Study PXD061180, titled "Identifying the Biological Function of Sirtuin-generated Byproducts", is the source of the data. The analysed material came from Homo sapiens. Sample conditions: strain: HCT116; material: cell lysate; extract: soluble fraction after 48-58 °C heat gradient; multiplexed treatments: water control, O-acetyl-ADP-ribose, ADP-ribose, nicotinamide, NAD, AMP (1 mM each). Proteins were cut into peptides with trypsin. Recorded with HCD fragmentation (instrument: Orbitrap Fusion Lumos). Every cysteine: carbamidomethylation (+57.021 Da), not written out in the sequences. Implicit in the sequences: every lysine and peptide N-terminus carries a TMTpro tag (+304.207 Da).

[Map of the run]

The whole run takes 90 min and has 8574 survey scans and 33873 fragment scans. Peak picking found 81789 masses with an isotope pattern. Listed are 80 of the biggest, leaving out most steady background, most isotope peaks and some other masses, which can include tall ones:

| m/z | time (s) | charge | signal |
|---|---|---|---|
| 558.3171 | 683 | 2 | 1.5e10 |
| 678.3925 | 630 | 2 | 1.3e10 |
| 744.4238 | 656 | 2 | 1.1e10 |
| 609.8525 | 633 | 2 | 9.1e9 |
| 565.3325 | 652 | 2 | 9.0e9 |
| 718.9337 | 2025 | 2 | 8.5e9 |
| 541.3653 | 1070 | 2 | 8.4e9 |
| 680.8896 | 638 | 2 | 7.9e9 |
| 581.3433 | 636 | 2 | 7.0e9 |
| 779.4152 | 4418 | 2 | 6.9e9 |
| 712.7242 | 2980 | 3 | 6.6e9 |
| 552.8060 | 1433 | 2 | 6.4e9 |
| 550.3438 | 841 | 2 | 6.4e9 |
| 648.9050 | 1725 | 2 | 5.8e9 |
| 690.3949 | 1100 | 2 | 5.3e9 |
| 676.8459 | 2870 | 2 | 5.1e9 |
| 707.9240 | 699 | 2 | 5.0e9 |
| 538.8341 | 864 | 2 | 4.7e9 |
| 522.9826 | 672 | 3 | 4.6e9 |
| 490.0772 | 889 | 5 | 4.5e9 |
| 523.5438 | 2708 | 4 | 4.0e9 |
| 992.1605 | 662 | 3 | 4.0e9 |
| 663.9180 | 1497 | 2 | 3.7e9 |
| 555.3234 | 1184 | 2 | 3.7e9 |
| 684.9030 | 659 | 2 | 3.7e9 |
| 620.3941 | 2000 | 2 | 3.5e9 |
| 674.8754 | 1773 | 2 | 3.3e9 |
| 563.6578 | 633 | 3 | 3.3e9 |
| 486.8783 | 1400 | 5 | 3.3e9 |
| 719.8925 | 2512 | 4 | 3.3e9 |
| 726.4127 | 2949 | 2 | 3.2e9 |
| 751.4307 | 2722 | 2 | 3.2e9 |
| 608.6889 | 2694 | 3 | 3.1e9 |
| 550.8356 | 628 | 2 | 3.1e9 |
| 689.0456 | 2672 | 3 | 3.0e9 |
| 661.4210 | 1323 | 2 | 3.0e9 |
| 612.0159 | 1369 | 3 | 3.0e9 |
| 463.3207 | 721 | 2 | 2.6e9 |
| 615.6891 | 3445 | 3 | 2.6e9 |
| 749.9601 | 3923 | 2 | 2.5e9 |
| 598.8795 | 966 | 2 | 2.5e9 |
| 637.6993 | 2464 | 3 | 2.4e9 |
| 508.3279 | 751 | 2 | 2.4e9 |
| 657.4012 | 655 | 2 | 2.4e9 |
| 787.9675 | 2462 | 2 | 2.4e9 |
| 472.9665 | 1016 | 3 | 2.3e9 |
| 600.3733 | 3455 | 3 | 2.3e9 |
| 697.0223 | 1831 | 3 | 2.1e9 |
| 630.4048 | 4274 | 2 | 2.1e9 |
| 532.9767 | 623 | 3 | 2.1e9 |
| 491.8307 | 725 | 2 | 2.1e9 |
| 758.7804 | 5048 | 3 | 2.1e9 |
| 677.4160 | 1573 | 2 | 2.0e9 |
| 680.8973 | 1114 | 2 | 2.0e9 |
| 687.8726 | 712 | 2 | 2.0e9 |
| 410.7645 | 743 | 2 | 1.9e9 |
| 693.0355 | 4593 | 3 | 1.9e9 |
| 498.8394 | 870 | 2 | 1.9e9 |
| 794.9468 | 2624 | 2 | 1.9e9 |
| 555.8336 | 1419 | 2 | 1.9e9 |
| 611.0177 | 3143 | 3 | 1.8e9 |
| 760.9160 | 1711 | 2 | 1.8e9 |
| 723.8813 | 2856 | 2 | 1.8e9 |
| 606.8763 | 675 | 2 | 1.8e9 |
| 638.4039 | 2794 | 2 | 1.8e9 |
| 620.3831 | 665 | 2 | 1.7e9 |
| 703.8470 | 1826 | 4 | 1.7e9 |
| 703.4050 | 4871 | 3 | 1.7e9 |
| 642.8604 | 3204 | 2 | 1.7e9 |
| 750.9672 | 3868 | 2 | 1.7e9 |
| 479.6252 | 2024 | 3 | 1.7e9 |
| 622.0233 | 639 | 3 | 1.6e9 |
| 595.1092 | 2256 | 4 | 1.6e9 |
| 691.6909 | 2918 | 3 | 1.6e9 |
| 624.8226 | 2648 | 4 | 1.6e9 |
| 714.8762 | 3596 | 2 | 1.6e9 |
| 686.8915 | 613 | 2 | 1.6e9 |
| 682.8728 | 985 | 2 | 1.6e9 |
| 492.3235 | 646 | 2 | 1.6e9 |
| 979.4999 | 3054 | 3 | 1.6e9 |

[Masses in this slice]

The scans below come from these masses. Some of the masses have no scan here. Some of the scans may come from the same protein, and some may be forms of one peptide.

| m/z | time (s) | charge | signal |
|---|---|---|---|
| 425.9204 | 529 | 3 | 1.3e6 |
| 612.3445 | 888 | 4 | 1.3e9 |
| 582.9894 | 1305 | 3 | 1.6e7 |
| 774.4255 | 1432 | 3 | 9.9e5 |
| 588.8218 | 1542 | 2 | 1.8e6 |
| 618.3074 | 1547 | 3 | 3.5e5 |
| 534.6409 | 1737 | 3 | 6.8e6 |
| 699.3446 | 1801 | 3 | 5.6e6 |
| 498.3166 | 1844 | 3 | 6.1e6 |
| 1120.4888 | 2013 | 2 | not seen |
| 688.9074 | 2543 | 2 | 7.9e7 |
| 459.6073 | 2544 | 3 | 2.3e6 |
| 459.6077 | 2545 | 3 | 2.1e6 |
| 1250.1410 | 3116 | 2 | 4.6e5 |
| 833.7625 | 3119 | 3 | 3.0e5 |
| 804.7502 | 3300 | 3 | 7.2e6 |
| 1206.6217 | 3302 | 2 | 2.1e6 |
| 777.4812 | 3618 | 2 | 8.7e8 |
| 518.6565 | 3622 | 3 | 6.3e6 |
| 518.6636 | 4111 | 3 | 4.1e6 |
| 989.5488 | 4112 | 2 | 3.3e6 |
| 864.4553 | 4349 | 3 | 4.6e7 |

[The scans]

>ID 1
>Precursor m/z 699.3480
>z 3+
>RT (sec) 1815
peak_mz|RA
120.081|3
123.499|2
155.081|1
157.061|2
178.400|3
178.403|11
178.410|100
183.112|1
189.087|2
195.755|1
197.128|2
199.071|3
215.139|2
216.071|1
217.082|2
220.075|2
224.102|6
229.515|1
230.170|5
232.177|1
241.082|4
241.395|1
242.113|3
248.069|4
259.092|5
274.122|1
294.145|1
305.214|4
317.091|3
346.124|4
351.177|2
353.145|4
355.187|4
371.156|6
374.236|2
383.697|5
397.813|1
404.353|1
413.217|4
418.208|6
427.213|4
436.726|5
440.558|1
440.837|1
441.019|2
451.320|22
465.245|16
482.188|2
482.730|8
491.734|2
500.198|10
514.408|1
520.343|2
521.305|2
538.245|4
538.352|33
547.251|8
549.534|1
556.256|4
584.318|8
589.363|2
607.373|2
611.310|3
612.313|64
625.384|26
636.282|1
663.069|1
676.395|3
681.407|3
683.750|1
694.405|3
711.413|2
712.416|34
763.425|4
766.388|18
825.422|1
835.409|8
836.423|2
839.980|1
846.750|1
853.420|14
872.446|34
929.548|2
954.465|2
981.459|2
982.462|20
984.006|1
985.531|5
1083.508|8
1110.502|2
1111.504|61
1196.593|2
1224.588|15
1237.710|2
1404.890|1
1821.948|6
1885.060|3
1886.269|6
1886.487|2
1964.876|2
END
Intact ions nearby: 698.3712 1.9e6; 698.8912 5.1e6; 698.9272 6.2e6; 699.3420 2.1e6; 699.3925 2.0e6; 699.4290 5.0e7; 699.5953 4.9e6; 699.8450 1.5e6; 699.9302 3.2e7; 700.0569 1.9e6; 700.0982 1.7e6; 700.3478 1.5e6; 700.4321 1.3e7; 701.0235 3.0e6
First choice: CFPGSEEICSSSK
Confidence in the match: almost certain
Source protein: Bifunctional 3'-5' exonuclease/ATP-dependent helicase WRN (WRN, Q14191)
Labelled peaks: b2 at 612.313, b7 at 1111.504, y4 at 712.416, y5 at 872.446, y2 at 538.352, y3 at 625.384, y1 at 451.320, b6 at 982.462, b4 at 766.388, b1 at 465.245, b8 at 1224.588, b5 at 853.420, internal-PGSEE at 500.198, b5-H2O at 835.409, a7 at 1083.508, a2 at 584.318, internal-PGSE at 371.156, internal-PGS-H2O at 224.102, y6 at 985.531, internal-EE at 259.092, y5++ at 436.726, internal-CS at 248.069, tag ion at 305.214, internal-SEE at 346.124, internal-EE-H2O at 241.082, internal-PGS at 242.113, internal-SE-H2O at 199.071, y4-H2O at 694.405, F immonium at 120.081, internal-CS-CO at 220.075, a8 at 1196.593, internal-SE at 217.082, y3-H2O at 607.373, y2-H2O at 520.343, internal-SE-CO at 189.087, a6 at 954.465, internal-IC at 274.122, a5 at 825.422, internal-PG at 155.081

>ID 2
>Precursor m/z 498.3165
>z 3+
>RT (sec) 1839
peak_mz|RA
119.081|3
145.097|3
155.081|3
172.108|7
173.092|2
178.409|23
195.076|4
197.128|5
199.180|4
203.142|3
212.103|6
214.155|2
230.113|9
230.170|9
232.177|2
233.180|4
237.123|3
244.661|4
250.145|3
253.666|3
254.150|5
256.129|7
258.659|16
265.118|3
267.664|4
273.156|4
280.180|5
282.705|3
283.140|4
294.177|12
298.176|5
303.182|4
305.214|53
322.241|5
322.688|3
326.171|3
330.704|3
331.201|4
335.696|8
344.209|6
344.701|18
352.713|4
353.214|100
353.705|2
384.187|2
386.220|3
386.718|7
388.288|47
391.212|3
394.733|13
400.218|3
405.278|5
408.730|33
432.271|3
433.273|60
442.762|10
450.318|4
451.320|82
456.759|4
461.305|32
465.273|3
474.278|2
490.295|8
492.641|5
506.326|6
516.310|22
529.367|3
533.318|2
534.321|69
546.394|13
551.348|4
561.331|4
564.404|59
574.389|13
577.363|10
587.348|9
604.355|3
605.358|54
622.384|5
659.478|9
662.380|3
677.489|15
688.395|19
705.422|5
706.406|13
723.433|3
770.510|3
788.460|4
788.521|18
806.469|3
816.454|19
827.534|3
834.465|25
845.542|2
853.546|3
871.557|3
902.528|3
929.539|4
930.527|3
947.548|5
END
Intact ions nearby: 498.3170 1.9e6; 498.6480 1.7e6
First choice: unassigned

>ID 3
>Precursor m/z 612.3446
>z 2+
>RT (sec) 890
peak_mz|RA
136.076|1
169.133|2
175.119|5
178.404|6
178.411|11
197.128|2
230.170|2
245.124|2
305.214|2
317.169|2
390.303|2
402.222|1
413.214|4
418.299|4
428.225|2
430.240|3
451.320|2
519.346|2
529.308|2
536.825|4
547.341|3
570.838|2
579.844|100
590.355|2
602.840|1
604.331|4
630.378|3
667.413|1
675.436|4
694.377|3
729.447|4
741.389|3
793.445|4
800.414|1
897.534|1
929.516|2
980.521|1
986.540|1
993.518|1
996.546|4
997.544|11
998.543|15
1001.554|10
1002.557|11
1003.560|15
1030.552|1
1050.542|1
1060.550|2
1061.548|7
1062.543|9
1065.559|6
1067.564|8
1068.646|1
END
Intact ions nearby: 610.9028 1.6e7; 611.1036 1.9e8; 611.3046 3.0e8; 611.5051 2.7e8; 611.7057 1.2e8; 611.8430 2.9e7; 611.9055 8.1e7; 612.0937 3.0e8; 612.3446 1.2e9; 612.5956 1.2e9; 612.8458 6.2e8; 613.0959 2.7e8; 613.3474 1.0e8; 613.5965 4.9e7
First choice: LEM(ox)VPASR via the M+1 peak
Confidence in the match: more likely than not
Source protein: Tether containing UBX domain for GLUT4 (ASPSCR1, Q9BZE9), if the peptide is right
Labelled peaks: precursor-CH4SO++ at 579.844, y1 at 175.119, b4 at 793.445, b1 at 418.299, y4-NH3 at 413.214, b4-CH4SO at 729.447, y4 at 430.240, b2 at 547.341, b3-CH4SO at 630.378, b3 at 694.377, y7-CH4SO at 741.389, y2-NH3 at 245.124, tag ion at 305.214, a1 at 390.303, a2 at 519.346, y5 at 529.308, precursor-H2O++ at 602.840, b7-H2O at 1030.552, b6-CH4SO at 897.534

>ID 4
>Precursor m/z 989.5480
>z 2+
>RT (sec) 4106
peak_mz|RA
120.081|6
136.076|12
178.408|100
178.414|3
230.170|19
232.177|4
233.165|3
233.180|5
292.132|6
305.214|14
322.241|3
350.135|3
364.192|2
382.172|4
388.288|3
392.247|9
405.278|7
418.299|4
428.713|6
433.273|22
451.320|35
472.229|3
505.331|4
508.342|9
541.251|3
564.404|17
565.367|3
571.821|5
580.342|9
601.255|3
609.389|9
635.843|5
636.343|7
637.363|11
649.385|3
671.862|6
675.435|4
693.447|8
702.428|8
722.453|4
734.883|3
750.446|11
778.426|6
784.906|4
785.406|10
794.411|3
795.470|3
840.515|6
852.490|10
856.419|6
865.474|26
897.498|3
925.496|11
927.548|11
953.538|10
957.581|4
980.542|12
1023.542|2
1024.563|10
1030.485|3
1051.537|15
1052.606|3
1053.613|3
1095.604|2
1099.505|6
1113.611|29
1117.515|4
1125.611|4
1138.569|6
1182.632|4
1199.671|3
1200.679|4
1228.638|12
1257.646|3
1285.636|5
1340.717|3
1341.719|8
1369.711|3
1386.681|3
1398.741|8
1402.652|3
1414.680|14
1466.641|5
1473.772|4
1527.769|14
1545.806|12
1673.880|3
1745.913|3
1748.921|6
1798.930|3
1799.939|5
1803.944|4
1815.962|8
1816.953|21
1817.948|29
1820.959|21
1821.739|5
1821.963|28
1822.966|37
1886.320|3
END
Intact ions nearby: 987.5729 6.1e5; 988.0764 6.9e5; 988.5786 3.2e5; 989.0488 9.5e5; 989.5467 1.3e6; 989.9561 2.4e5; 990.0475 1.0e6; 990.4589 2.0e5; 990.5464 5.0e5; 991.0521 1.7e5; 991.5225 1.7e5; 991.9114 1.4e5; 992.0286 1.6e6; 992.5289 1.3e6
First choice: QFGIDGESFELK
Confidence in the match: highly likely
Source protein: RNA 3'-terminal phosphate cyclase-like protein (RCL1, Q9Y2P8)
Labelled peaks: y1 at 451.320, y7 at 1113.611, b5 at 865.474, b1 at 433.273, y2 at 564.404, b7 at 1051.537, b10 at 1414.680, b11 at 1527.769, tag ion at 305.214, y11 at 1545.806, precursor-H2O++ at 980.542, y8 at 1228.638, y5 at 927.548, b4 at 750.446, b3 at 637.363, b2 at 580.342, y10 at 1398.741, y3 at 693.447, y9 at 1341.719, a1 at 405.278, y4 at 840.515, F immonium at 120.081, b8 at 1138.569, b9 at 1285.636, a4 at 722.453, y3-H2O at 675.435, a10 at 1386.681, a9 at 1257.646, a7 at 1023.542, y7-H2O at 1095.604

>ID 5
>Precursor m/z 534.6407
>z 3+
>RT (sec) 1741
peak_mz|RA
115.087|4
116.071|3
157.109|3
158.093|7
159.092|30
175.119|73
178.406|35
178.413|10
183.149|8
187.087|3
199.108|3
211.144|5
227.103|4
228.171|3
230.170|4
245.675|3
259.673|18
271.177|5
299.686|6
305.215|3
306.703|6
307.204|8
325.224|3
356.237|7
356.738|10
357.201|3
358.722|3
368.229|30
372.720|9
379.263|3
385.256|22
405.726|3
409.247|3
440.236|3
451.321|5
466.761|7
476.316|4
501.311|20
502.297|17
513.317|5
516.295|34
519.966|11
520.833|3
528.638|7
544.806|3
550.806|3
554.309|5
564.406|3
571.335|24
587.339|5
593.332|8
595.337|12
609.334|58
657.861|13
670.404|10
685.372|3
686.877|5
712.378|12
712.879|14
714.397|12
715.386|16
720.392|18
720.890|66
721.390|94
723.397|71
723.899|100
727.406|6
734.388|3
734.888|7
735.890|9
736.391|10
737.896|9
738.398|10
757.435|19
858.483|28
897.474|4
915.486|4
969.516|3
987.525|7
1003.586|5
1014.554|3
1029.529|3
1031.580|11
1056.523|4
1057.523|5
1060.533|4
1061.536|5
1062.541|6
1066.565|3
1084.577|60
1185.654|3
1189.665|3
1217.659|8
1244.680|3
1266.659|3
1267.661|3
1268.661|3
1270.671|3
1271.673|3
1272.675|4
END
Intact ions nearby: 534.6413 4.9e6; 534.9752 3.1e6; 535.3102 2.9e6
First choice: GRPETSVWPLR
Confidence in the match: almost certain
Source protein: Zinc finger and BTB domain-containing protein 10 (ZBTB10, Q96DT7)
Labelled peaks: y1 at 175.119, y9 at 1084.577, b8++ at 609.334, b7++ at 516.295, W immonium at 159.092, y3-NH3 at 368.229, y7 at 858.483, y4 at 571.335, y3 at 385.256, b2-NH3 at 501.311, y6 at 757.435, b2++ at 259.673, b9++ at 657.861, b10++ at 714.397, b7 at 1031.580, y5 at 670.404, b4++ at 372.720, b8 at 1217.659, internal-PL-CO at 183.149, b6++ at 466.761, y1-NH3 at 158.093, y8 at 987.525, precursor-H2O+++ at 528.638, b4-NH3 at 727.406, b3-NH3++ at 299.686, internal-PL at 211.144, y4-NH3 at 554.309, y2-NH3 at 271.177, a7 at 1003.586, b6-NH3 at 915.486, internal-PE at 227.103, y8-H2O at 969.516, y9-H2O at 1066.565, b7-NH3 at 1014.554, tag ion at 305.215, y1-H2O at 157.109, internal-PE-CO at 199.108, a8 at 1189.665

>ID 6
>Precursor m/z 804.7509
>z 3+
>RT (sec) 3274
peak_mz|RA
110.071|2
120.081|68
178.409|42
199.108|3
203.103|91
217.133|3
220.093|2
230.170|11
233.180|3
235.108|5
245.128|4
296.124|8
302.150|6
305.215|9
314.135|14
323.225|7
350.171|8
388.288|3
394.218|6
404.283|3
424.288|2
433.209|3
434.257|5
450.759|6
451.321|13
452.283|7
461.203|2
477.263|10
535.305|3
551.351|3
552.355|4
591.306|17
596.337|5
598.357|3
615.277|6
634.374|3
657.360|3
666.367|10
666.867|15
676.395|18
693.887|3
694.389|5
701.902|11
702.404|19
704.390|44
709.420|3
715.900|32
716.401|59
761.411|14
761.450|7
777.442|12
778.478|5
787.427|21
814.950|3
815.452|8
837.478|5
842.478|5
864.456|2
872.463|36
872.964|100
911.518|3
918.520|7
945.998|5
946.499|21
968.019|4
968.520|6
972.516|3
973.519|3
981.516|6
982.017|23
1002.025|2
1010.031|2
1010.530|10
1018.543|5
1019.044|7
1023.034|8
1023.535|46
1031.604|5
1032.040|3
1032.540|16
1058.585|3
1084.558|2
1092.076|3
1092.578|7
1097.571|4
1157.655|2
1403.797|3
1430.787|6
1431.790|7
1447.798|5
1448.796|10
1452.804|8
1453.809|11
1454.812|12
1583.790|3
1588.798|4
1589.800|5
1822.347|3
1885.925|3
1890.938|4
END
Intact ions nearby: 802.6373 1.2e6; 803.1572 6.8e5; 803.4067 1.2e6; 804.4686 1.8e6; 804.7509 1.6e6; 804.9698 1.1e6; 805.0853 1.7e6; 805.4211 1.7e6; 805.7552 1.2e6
First choice: ETVSQRPGATVPTDFATFPS
Confidence in the match: almost certain
Source protein: Dynactin subunit 1 (DCTN1, Q14203)
Labelled peaks: y2 at 203.103, F immonium at 120.081, b17-NH3++ at 1023.535, b14++ at 872.463, b11++ at 715.900, b10++ isotope at 666.867, internal-PTD at 314.135, b10++ at 666.367, tag ion at 305.215, internal-PTD-H2O at 296.124, b17-H2O++ at 1023.034, y3 at 350.171, b11 isotope at 1431.790, b16++ at 981.516, b11 at 1430.787, b1 at 434.257, b15++ at 945.998, b3 at 634.374, b13++ at 814.950, y4-H2O at 433.209, b10-H2O++ at 657.360, b16-H2O++ at 972.516, b2 at 535.305, b17++ at 1032.040, internal-PTDF at 461.203

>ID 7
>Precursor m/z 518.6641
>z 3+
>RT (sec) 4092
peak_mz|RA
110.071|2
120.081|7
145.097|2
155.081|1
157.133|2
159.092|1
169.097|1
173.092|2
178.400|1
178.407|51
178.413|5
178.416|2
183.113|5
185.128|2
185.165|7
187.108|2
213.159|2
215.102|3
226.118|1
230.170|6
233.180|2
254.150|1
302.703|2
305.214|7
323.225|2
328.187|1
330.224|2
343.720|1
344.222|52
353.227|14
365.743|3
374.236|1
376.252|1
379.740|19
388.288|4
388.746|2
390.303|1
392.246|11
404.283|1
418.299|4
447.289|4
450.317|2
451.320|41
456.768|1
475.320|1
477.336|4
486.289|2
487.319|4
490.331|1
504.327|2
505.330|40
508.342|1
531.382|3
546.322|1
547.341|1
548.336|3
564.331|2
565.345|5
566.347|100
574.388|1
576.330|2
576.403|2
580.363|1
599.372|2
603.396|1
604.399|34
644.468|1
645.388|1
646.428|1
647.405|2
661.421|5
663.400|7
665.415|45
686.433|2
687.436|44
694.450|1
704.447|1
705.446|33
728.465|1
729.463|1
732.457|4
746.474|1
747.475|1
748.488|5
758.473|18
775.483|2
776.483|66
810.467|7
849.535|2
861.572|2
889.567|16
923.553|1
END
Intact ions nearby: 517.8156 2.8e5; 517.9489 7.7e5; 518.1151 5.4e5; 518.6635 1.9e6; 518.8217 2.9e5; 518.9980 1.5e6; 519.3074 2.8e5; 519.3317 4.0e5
First choice: SIVTALVDK
Confidence in the match: almost certain
Source protein: Acyl-coenzyme A thioesterase 9, mitochondrial (ACOT9, Q9Y305)
Labelled peaks: y2 at 566.347, b5 at 776.483, y3 at 665.415, b4-H2O at 687.436, y1 at 451.320, b2 at 505.330, b3 at 604.399, b4 at 705.446, b5-H2O at 758.473, b6 at 889.567, b1 at 392.246, internal-IV-CO at 185.165, tag ion at 305.214, a5 at 748.488, a2 at 477.336, b2-H2O at 487.319, y2-H2O at 548.336, internal-VD at 215.102, internal-AL-CO at 157.133, internal-TA at 173.092, y5 at 849.535, internal-IV at 213.159, y3-H2O at 647.405, a3 at 576.403, a6 at 861.572, internal-TA-CO at 145.097, internal-VD-CO at 187.108, internal-AL at 185.128, internal-TA-H2O at 155.081, internal-LVD at 328.187

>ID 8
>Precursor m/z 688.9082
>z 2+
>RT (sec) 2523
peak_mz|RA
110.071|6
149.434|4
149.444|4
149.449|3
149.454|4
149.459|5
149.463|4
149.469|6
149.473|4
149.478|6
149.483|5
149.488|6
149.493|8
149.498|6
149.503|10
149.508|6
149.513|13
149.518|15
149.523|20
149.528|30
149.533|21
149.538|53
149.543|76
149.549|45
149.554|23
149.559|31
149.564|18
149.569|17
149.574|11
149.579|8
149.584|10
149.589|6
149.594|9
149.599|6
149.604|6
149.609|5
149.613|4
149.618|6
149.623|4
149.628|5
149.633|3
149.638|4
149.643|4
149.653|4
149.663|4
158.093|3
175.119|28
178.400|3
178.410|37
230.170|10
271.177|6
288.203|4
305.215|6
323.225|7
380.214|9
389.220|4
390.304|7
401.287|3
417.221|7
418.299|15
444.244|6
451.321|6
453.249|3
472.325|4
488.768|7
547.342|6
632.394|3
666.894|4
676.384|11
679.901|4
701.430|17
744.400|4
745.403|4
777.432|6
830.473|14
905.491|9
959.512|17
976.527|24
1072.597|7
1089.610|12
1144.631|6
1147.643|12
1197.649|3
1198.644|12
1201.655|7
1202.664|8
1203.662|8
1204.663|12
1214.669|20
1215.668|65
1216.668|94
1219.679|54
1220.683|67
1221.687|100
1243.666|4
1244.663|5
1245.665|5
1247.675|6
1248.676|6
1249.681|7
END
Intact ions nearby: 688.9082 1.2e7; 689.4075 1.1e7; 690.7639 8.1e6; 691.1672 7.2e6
First choice: LEETQALLR
Confidence in the match: highly likely
Source protein: Dynactin subunit 1 (DCTN1, Q14203)
Labelled peaks: y1 at 175.119, b6 at 976.527, y8 at 959.512, y6 at 701.430, b1 at 418.299, y7 at 830.473, b7 at 1089.610, b3 at 676.384, b5 at 905.491, a1 at 390.304, y2-NH3 at 271.177, b2 at 547.342, b4 at 777.432, tag ion at 305.215, precursor-H2O++ at 679.901, y2 at 288.203, y4 at 472.325, y3 at 401.287, y1-NH3 at 158.093

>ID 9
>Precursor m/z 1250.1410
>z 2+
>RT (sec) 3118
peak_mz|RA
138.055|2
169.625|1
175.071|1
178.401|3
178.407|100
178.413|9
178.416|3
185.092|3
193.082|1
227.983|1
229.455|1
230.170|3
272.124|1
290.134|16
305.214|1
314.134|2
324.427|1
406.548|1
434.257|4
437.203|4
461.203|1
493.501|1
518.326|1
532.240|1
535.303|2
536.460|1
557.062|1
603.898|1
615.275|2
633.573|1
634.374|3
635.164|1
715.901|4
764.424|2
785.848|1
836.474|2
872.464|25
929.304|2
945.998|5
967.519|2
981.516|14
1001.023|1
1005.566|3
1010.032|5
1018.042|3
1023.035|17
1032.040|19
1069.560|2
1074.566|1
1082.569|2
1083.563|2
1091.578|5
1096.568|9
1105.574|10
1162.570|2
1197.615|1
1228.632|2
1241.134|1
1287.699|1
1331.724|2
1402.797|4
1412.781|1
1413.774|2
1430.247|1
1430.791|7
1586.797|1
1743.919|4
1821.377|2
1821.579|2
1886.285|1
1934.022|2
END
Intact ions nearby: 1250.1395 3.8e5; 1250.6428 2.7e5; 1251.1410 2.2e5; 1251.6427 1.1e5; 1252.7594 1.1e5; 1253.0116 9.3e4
Compared with scan 6, the neutral mass is about 87.04 Da heavier. Recurring here: scan 6's b2, b3, b11, b11++, b14++, b15++, b16++ and b17++. Moved by the same mass: scan 6's y2 to 290.134 (y3 here), y3 to 437.203 (y4 here).
First choice: ETVSQRPGATVPTDFATFPSS
Confidence in the match: almost certain
Source protein: Dynactin subunit 1 (DCTN1, Q14203)
Labelled peaks: b14++ at 872.464, b17++ at 1032.040, b17-H2O++ at 1023.035, y3 at 290.134, b16++ at 981.516, b18++ at 1105.574, b18-H2O++ at 1096.568, b11 at 1430.791, b15++ at 945.998, b1 at 434.257, b11++ at 715.901, y4 at 437.203, b14 at 1743.919, a11 at 1402.797, b6 at 1005.566, internal-PS at 185.092, b3 at 634.374, b2 at 535.303, b12++ at 764.424, internal-PTD at 314.134, b10 at 1331.724, b11-NH3 at 1413.774, y3-H2O at 272.124, precursor-H2O++ at 1241.134, b11-H2O at 1412.781, internal-PTDFA at 532.240, internal-PTDF at 461.203, b20++ at 1197.615, tag ion at 305.214, y2 at 193.082, y2-H2O at 175.071

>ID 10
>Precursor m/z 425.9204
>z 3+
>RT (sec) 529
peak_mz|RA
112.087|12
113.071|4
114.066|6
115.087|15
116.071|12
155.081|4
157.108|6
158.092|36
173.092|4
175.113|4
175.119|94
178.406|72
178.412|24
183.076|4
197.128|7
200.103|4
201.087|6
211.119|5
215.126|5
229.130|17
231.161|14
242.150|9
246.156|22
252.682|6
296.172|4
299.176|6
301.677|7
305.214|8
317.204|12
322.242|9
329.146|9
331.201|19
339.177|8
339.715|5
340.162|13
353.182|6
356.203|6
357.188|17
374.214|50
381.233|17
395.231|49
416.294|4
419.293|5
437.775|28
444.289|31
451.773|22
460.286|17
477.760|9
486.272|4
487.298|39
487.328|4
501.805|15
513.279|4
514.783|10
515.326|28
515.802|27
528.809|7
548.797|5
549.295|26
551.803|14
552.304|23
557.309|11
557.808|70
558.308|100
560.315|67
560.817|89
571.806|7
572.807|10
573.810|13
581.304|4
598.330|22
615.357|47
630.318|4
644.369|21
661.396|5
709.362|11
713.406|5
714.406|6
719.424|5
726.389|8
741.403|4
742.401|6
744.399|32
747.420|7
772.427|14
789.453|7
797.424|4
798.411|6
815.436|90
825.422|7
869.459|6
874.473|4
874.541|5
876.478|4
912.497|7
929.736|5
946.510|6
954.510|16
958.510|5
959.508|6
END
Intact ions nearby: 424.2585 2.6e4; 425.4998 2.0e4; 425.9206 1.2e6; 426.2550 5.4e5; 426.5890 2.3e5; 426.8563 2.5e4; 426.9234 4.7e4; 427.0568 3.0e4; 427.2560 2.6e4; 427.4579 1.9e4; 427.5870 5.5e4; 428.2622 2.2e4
First choice: RAEQIQAR
Confidence in the match: almost certain
Source protein: Deoxyribose-phosphate aldolase (DERA, Q9Y315)
Labelled peaks: y1 at 175.119, y7 at 815.436, y3 at 374.214, b4++ at 395.231, y5 at 615.357, y4 at 487.298, y1-NH3 at 158.092, y6 at 744.399, b2-NH3 at 515.326, b6++ at 515.802, y2 at 246.156, y5-NH3 at 598.330, b5++ at 451.773, b3-NH3 at 644.369, b3++ at 331.201, y3-NH3 at 357.188, y2-NH3 at 229.130, b1++ at 231.161, b4-NH3 at 772.427, R-NH3 immonium at 112.087, internal-AEQ at 329.146, internal-QI at 242.150, y6-H2O at 726.389, tag ion at 305.214, b4 at 789.453, internal-AE at 201.087, y3-H2O at 356.203, y1-H2O at 157.108, y7-NH3 at 798.411, b3 at 661.396, internal-AE-H2O at 183.076, internal-QA at 200.103, y7-H2O at 797.424, internal-AE-CO at 173.092

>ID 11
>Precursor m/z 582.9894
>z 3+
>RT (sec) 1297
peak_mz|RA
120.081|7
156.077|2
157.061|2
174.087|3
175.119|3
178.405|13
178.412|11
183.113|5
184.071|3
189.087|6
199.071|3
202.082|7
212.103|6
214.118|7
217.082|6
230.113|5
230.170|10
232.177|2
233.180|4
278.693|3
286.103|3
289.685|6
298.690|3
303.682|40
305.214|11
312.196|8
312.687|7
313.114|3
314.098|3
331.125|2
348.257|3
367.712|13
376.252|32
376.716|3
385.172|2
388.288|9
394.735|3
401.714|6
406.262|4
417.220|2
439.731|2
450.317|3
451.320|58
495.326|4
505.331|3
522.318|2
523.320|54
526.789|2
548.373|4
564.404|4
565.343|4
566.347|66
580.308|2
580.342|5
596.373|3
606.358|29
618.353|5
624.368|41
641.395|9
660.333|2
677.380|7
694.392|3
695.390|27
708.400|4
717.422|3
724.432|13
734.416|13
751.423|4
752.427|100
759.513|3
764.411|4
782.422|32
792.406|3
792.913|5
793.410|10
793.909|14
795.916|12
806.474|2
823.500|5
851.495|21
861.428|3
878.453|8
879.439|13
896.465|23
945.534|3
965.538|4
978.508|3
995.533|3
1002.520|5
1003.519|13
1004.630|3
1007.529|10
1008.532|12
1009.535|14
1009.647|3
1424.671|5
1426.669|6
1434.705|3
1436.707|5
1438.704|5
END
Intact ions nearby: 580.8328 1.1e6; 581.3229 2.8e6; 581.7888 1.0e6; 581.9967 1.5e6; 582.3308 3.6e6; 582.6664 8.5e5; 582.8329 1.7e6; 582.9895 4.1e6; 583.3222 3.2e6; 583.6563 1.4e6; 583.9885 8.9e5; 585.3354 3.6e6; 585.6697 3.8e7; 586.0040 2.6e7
First choice: AFTQVNSEDK
Confidence in the match: almost certain
Source protein: Large ribosomal subunit protein eL8 (RPL7A, P62424)
Labelled peaks: b4 at 752.427, y2 at 566.347, y1 at 451.320, b2 at 523.320, b3 at 624.368, b1 at 376.252, y4 at 782.422, b3-H2O at 606.358, y3 at 695.390, y5 at 896.465, b5 at 851.495, y5-NH3 at 879.439, b4-H2O at 734.416, a4 at 724.432, tag ion at 305.214, y5-H2O at 878.453, F immonium at 120.081, internal-VN at 214.118, internal-NS at 202.082, y3-H2O at 677.380, internal-TQ-H2O at 212.103, internal-SE at 217.082, internal-SE-CO at 189.087, internal-TQ at 230.113, a5 at 823.500, y4-H2O at 764.411, b6 at 965.538, a2 at 495.326, y6-NH3 at 978.508, internal-SE-H2O at 199.071, y6 at 995.533, internal-NS-CO at 174.087, a3 at 596.373, a1 at 348.257, internal-NSE-H2O at 313.114, internal-NS-H2O at 184.071, y5-H2O++ at 439.731, internal-NSE at 331.125

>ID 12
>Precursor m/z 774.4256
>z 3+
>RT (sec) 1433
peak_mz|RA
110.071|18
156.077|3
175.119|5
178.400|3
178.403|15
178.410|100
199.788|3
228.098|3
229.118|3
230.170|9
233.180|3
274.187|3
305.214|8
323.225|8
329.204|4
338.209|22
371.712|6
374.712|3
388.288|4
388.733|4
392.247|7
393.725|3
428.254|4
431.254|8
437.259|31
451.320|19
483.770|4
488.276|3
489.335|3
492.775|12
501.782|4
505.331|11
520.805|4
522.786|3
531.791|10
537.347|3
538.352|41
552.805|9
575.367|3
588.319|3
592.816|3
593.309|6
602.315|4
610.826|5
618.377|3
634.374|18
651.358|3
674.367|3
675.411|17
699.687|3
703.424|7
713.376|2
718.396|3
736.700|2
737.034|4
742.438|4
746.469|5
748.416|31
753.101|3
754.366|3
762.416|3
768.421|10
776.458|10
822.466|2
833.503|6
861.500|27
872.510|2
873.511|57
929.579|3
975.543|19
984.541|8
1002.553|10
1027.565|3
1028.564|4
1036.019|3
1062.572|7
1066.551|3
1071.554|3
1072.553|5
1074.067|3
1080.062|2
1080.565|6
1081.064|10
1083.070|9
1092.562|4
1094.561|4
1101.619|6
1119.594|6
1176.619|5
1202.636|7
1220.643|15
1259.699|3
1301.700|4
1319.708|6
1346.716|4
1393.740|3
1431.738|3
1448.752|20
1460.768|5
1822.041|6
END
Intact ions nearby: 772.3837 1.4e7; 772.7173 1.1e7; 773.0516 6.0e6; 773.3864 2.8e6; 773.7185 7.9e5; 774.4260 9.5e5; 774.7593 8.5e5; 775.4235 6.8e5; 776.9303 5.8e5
First choice: SLENLNSGTVEPTHSK
Confidence in the match: almost certain
Source protein: Bifunctional 3'-5' exonuclease/ATP-dependent helicase WRN (WRN, Q14191)
Labelled peaks: y5 at 873.511, y2 at 538.352, b4 at 748.416, y5++ at 437.259, b5 at 861.500, y3++ at 338.209, b11 at 1448.752, b6 at 975.543, y1 at 451.320, b3 at 634.374, H immonium at 110.071, y3 at 675.411, b9 at 1220.643, y6-H2O++ at 492.775, b2 at 505.331, precursor-H2O+++ at 768.421, y6 at 1002.553, y4 at 776.458, y6-H2O at 984.541, tag ion at 305.214, b9-H2O at 1202.636, b7 at 1062.572, b1 at 392.247, a5 at 833.503, y7 at 1101.619, b8 at 1119.594, b10 at 1319.708, y11 at 1460.768, y3-H2O++ at 329.204, b10-H2O at 1301.700, y4++ at 388.733, y10 at 1346.716, y6++ at 501.782, y5-H2O++ at 428.254, b11-NH3 at 1431.738, internal-VE at 229.118, y9 at 1259.699

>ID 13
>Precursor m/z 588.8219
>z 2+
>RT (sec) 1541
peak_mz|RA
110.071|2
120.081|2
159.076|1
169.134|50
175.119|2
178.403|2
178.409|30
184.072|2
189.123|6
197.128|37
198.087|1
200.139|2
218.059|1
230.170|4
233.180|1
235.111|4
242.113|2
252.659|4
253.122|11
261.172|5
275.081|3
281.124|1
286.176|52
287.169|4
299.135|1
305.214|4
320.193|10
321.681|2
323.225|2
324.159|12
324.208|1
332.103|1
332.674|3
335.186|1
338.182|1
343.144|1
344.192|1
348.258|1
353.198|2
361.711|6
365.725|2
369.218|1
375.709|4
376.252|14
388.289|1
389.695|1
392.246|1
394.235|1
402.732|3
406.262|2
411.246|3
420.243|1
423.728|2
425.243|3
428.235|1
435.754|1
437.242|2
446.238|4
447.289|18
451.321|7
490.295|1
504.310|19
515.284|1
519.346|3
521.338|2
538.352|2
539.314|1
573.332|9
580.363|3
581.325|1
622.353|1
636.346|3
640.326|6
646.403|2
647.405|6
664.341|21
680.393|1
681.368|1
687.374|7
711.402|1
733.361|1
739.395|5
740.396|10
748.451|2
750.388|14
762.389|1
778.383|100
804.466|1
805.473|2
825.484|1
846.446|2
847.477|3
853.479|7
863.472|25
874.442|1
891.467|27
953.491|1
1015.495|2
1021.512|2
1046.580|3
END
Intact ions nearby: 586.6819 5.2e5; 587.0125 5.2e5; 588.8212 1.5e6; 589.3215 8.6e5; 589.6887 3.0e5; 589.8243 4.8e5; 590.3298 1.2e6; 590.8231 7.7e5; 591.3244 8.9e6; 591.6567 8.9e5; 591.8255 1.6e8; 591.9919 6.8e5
First choice: AAGCNIPVA
Confidence in the match: almost certain
Source protein: Deoxyribose-phosphate aldolase (DERA, Q9Y315)
Labelled peaks: b5 at 778.383, y3 at 286.176, b6 at 891.467, a6 at 863.472, b4 at 664.341, b3 at 504.310, b2 at 447.289, a5 at 750.388, b1 at 376.252, y2 at 189.123, tag ion at 305.214, a4 at 636.346, internal-GCN at 332.103, a1 at 348.258, b6-NH3 at 874.442

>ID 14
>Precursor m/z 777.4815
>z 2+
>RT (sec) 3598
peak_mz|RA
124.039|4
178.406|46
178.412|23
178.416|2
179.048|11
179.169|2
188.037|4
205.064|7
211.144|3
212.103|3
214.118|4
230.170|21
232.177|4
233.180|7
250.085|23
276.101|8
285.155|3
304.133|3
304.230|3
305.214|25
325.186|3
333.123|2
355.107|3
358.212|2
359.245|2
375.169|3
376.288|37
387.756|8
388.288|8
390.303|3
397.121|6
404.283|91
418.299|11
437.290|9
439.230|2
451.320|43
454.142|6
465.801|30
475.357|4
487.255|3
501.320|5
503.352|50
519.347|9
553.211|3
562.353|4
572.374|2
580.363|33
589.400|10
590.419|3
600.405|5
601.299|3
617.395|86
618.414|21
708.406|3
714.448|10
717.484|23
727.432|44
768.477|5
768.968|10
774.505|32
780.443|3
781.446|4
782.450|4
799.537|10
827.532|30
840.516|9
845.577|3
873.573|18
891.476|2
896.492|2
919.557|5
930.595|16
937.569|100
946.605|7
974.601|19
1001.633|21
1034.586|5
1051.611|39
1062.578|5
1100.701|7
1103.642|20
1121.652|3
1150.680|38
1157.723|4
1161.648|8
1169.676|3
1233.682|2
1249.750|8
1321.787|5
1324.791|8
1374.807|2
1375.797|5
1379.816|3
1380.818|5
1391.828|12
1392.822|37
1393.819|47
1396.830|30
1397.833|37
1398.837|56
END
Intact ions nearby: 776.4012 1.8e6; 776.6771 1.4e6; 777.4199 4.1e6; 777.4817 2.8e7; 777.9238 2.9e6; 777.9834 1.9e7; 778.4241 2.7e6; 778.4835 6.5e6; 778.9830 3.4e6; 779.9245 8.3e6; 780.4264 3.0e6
First choice: VVNPLFEK
Confidence in the match: almost certain
Source protein: Large ribosomal subunit protein eL8 (RPL7A, P62424)
Labelled peaks: y5 at 937.569, b1 at 404.283, b3 at 617.395, b2 at 503.352, y3 at 727.432, y1 at 451.320, y6 at 1051.611, y7 at 1150.680, a1 at 376.288, y2 at 580.363, b5 at 827.532, tag ion at 305.214, b7 at 1103.642, b6 at 974.601, b4 at 714.448, a5 at 799.537, precursor-NH3++ at 768.968, a3 at 589.400, y4 at 840.516, a6 at 946.605, precursor-H2O++ at 768.477, y6-NH3 at 1034.586, y5-H2O at 919.557, internal-VN at 214.118, y2-H2O at 562.353, a2 at 475.357, internal-NP at 212.103, internal-PLFE at 487.255, internal-PL at 211.144, internal-NPL at 325.186, internal-PLF at 358.212

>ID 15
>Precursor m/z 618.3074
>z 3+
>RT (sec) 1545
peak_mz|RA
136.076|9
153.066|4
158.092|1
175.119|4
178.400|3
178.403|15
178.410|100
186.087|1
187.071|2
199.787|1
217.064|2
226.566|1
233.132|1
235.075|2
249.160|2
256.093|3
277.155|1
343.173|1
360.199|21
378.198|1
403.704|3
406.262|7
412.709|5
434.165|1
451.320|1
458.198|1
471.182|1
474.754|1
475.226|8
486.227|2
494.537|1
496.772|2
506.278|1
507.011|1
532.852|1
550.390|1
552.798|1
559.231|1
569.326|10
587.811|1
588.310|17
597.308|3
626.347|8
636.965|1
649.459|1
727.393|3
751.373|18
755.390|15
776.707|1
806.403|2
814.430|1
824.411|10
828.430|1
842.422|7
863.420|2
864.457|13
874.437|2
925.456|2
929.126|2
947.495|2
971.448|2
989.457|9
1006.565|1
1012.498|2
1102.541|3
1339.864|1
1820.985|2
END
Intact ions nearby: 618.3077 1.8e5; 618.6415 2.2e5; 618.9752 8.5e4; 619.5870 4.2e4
First choice: TYGESM(ox)LYLDGQR
Confidence in the match: almost certain
Source protein: Acyl-coenzyme A thioesterase 9, mitochondrial (ACOT9, Q9Y305)
Labelled peaks: y3 at 360.199, y6 at 751.373, y5 at 588.310, b4 at 755.390, y7 at 864.457, b5-H2O at 824.411, b2 at 569.326, Y immonium at 136.076, b6 at 989.457, y4 at 475.226, b3 at 626.347, b5 at 842.422, b1 at 406.262, y1 at 175.119, a4 at 727.393, b7 at 1102.541, internal-SM(ox) at 235.075, b6-H2O at 971.448, internal-GE at 187.071, internal-LY-CO at 249.160, internal-SM(ox)-H2O at 217.064, y8-CH4SO at 947.495, b6-CH4SO at 925.456, y3-NH3 at 343.173, y4-NH3 at 458.198, internal-LY at 277.155, y1-NH3 at 158.092, internal-GQ at 186.087, a5 at 814.430

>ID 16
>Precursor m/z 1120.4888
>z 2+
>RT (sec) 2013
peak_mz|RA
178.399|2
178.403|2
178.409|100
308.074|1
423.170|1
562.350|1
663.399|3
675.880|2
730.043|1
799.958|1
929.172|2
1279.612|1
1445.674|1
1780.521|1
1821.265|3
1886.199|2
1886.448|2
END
First choice: unidentified

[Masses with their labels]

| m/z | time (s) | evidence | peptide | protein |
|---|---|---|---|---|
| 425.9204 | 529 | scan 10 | RAEQIQAR | DERA |
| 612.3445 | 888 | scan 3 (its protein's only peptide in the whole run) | LEM(ox)VPASR via the M+1 peak (uncertain) | ASPSCR1, if the peptide is right (rests on one peptide) |
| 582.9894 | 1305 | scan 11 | AFTQVNSEDK | RPL7A |
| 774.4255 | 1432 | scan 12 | SLENLNSGTVEPTHSK | WRN |
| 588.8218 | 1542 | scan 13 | AAGCNIPVA | DERA |
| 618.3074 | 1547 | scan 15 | TYGESM(ox)LYLDGQR | ACOT9 |
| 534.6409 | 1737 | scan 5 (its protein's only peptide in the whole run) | GRPETSVWPLR | ZBTB10 (rests on one peptide) |
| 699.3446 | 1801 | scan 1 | CFPGSEEICSSSK | WRN |
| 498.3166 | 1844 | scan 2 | unassigned | - |
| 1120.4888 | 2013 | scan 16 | unassigned | - |
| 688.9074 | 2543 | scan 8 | LEETQALLR | DCTN1 |
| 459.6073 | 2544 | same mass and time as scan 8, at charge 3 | LEETQALLR | DCTN1 |
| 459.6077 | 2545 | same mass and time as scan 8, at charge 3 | LEETQALLR | DCTN1 |
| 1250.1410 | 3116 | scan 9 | ETVSQRPGATVPTDFATFPSS | DCTN1 |
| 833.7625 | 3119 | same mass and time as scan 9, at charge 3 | ETVSQRPGATVPTDFATFPSS | DCTN1 |
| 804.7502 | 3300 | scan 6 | ETVSQRPGATVPTDFATFPS | DCTN1 |
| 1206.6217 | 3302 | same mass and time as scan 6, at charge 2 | ETVSQRPGATVPTDFATFPS | DCTN1 |
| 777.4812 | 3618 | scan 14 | VVNPLFEK | RPL7A |
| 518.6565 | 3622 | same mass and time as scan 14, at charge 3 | VVNPLFEK | RPL7A |
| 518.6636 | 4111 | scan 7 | SIVTALVDK | ACOT9 |
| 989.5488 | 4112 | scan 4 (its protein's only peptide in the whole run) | QFGIDGESFELK | RCL1 (rests on one peptide) |
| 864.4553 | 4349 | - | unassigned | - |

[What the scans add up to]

- Scans 1 and 12: 2 peptides of Bifunctional 3'-5' exonuclease/ATP-dependent helicase WRN (WRN, Q14191). These scans cover residues 478-493 and 1374-1386 of its 1432 residues.
- Scans 6, 8 and 9: 3 peptides of Dynactin subunit 1 (DCTN1, Q14203). These scans cover residues 998-1006 and 1209-1229 of its 1278 residues.
- Scans 7 and 15: 2 peptides of Acyl-coenzyme A thioesterase 9, mitochondrial (ACOT9, Q9Y305). These scans cover residues 143-151 and 408-420 of its 439 residues.
- Scans 10 and 13: 2 peptides of Deoxyribose-phosphate aldolase (DERA, Q9Y315). These scans cover residues 28-35 and 115-123 of its 318 residues.
- Scans 11 and 14: 2 peptides of Large ribosomal subunit protein eL8 (RPL7A, P62424). These scans cover residues 27-34 and 203-212 of its 266 residues.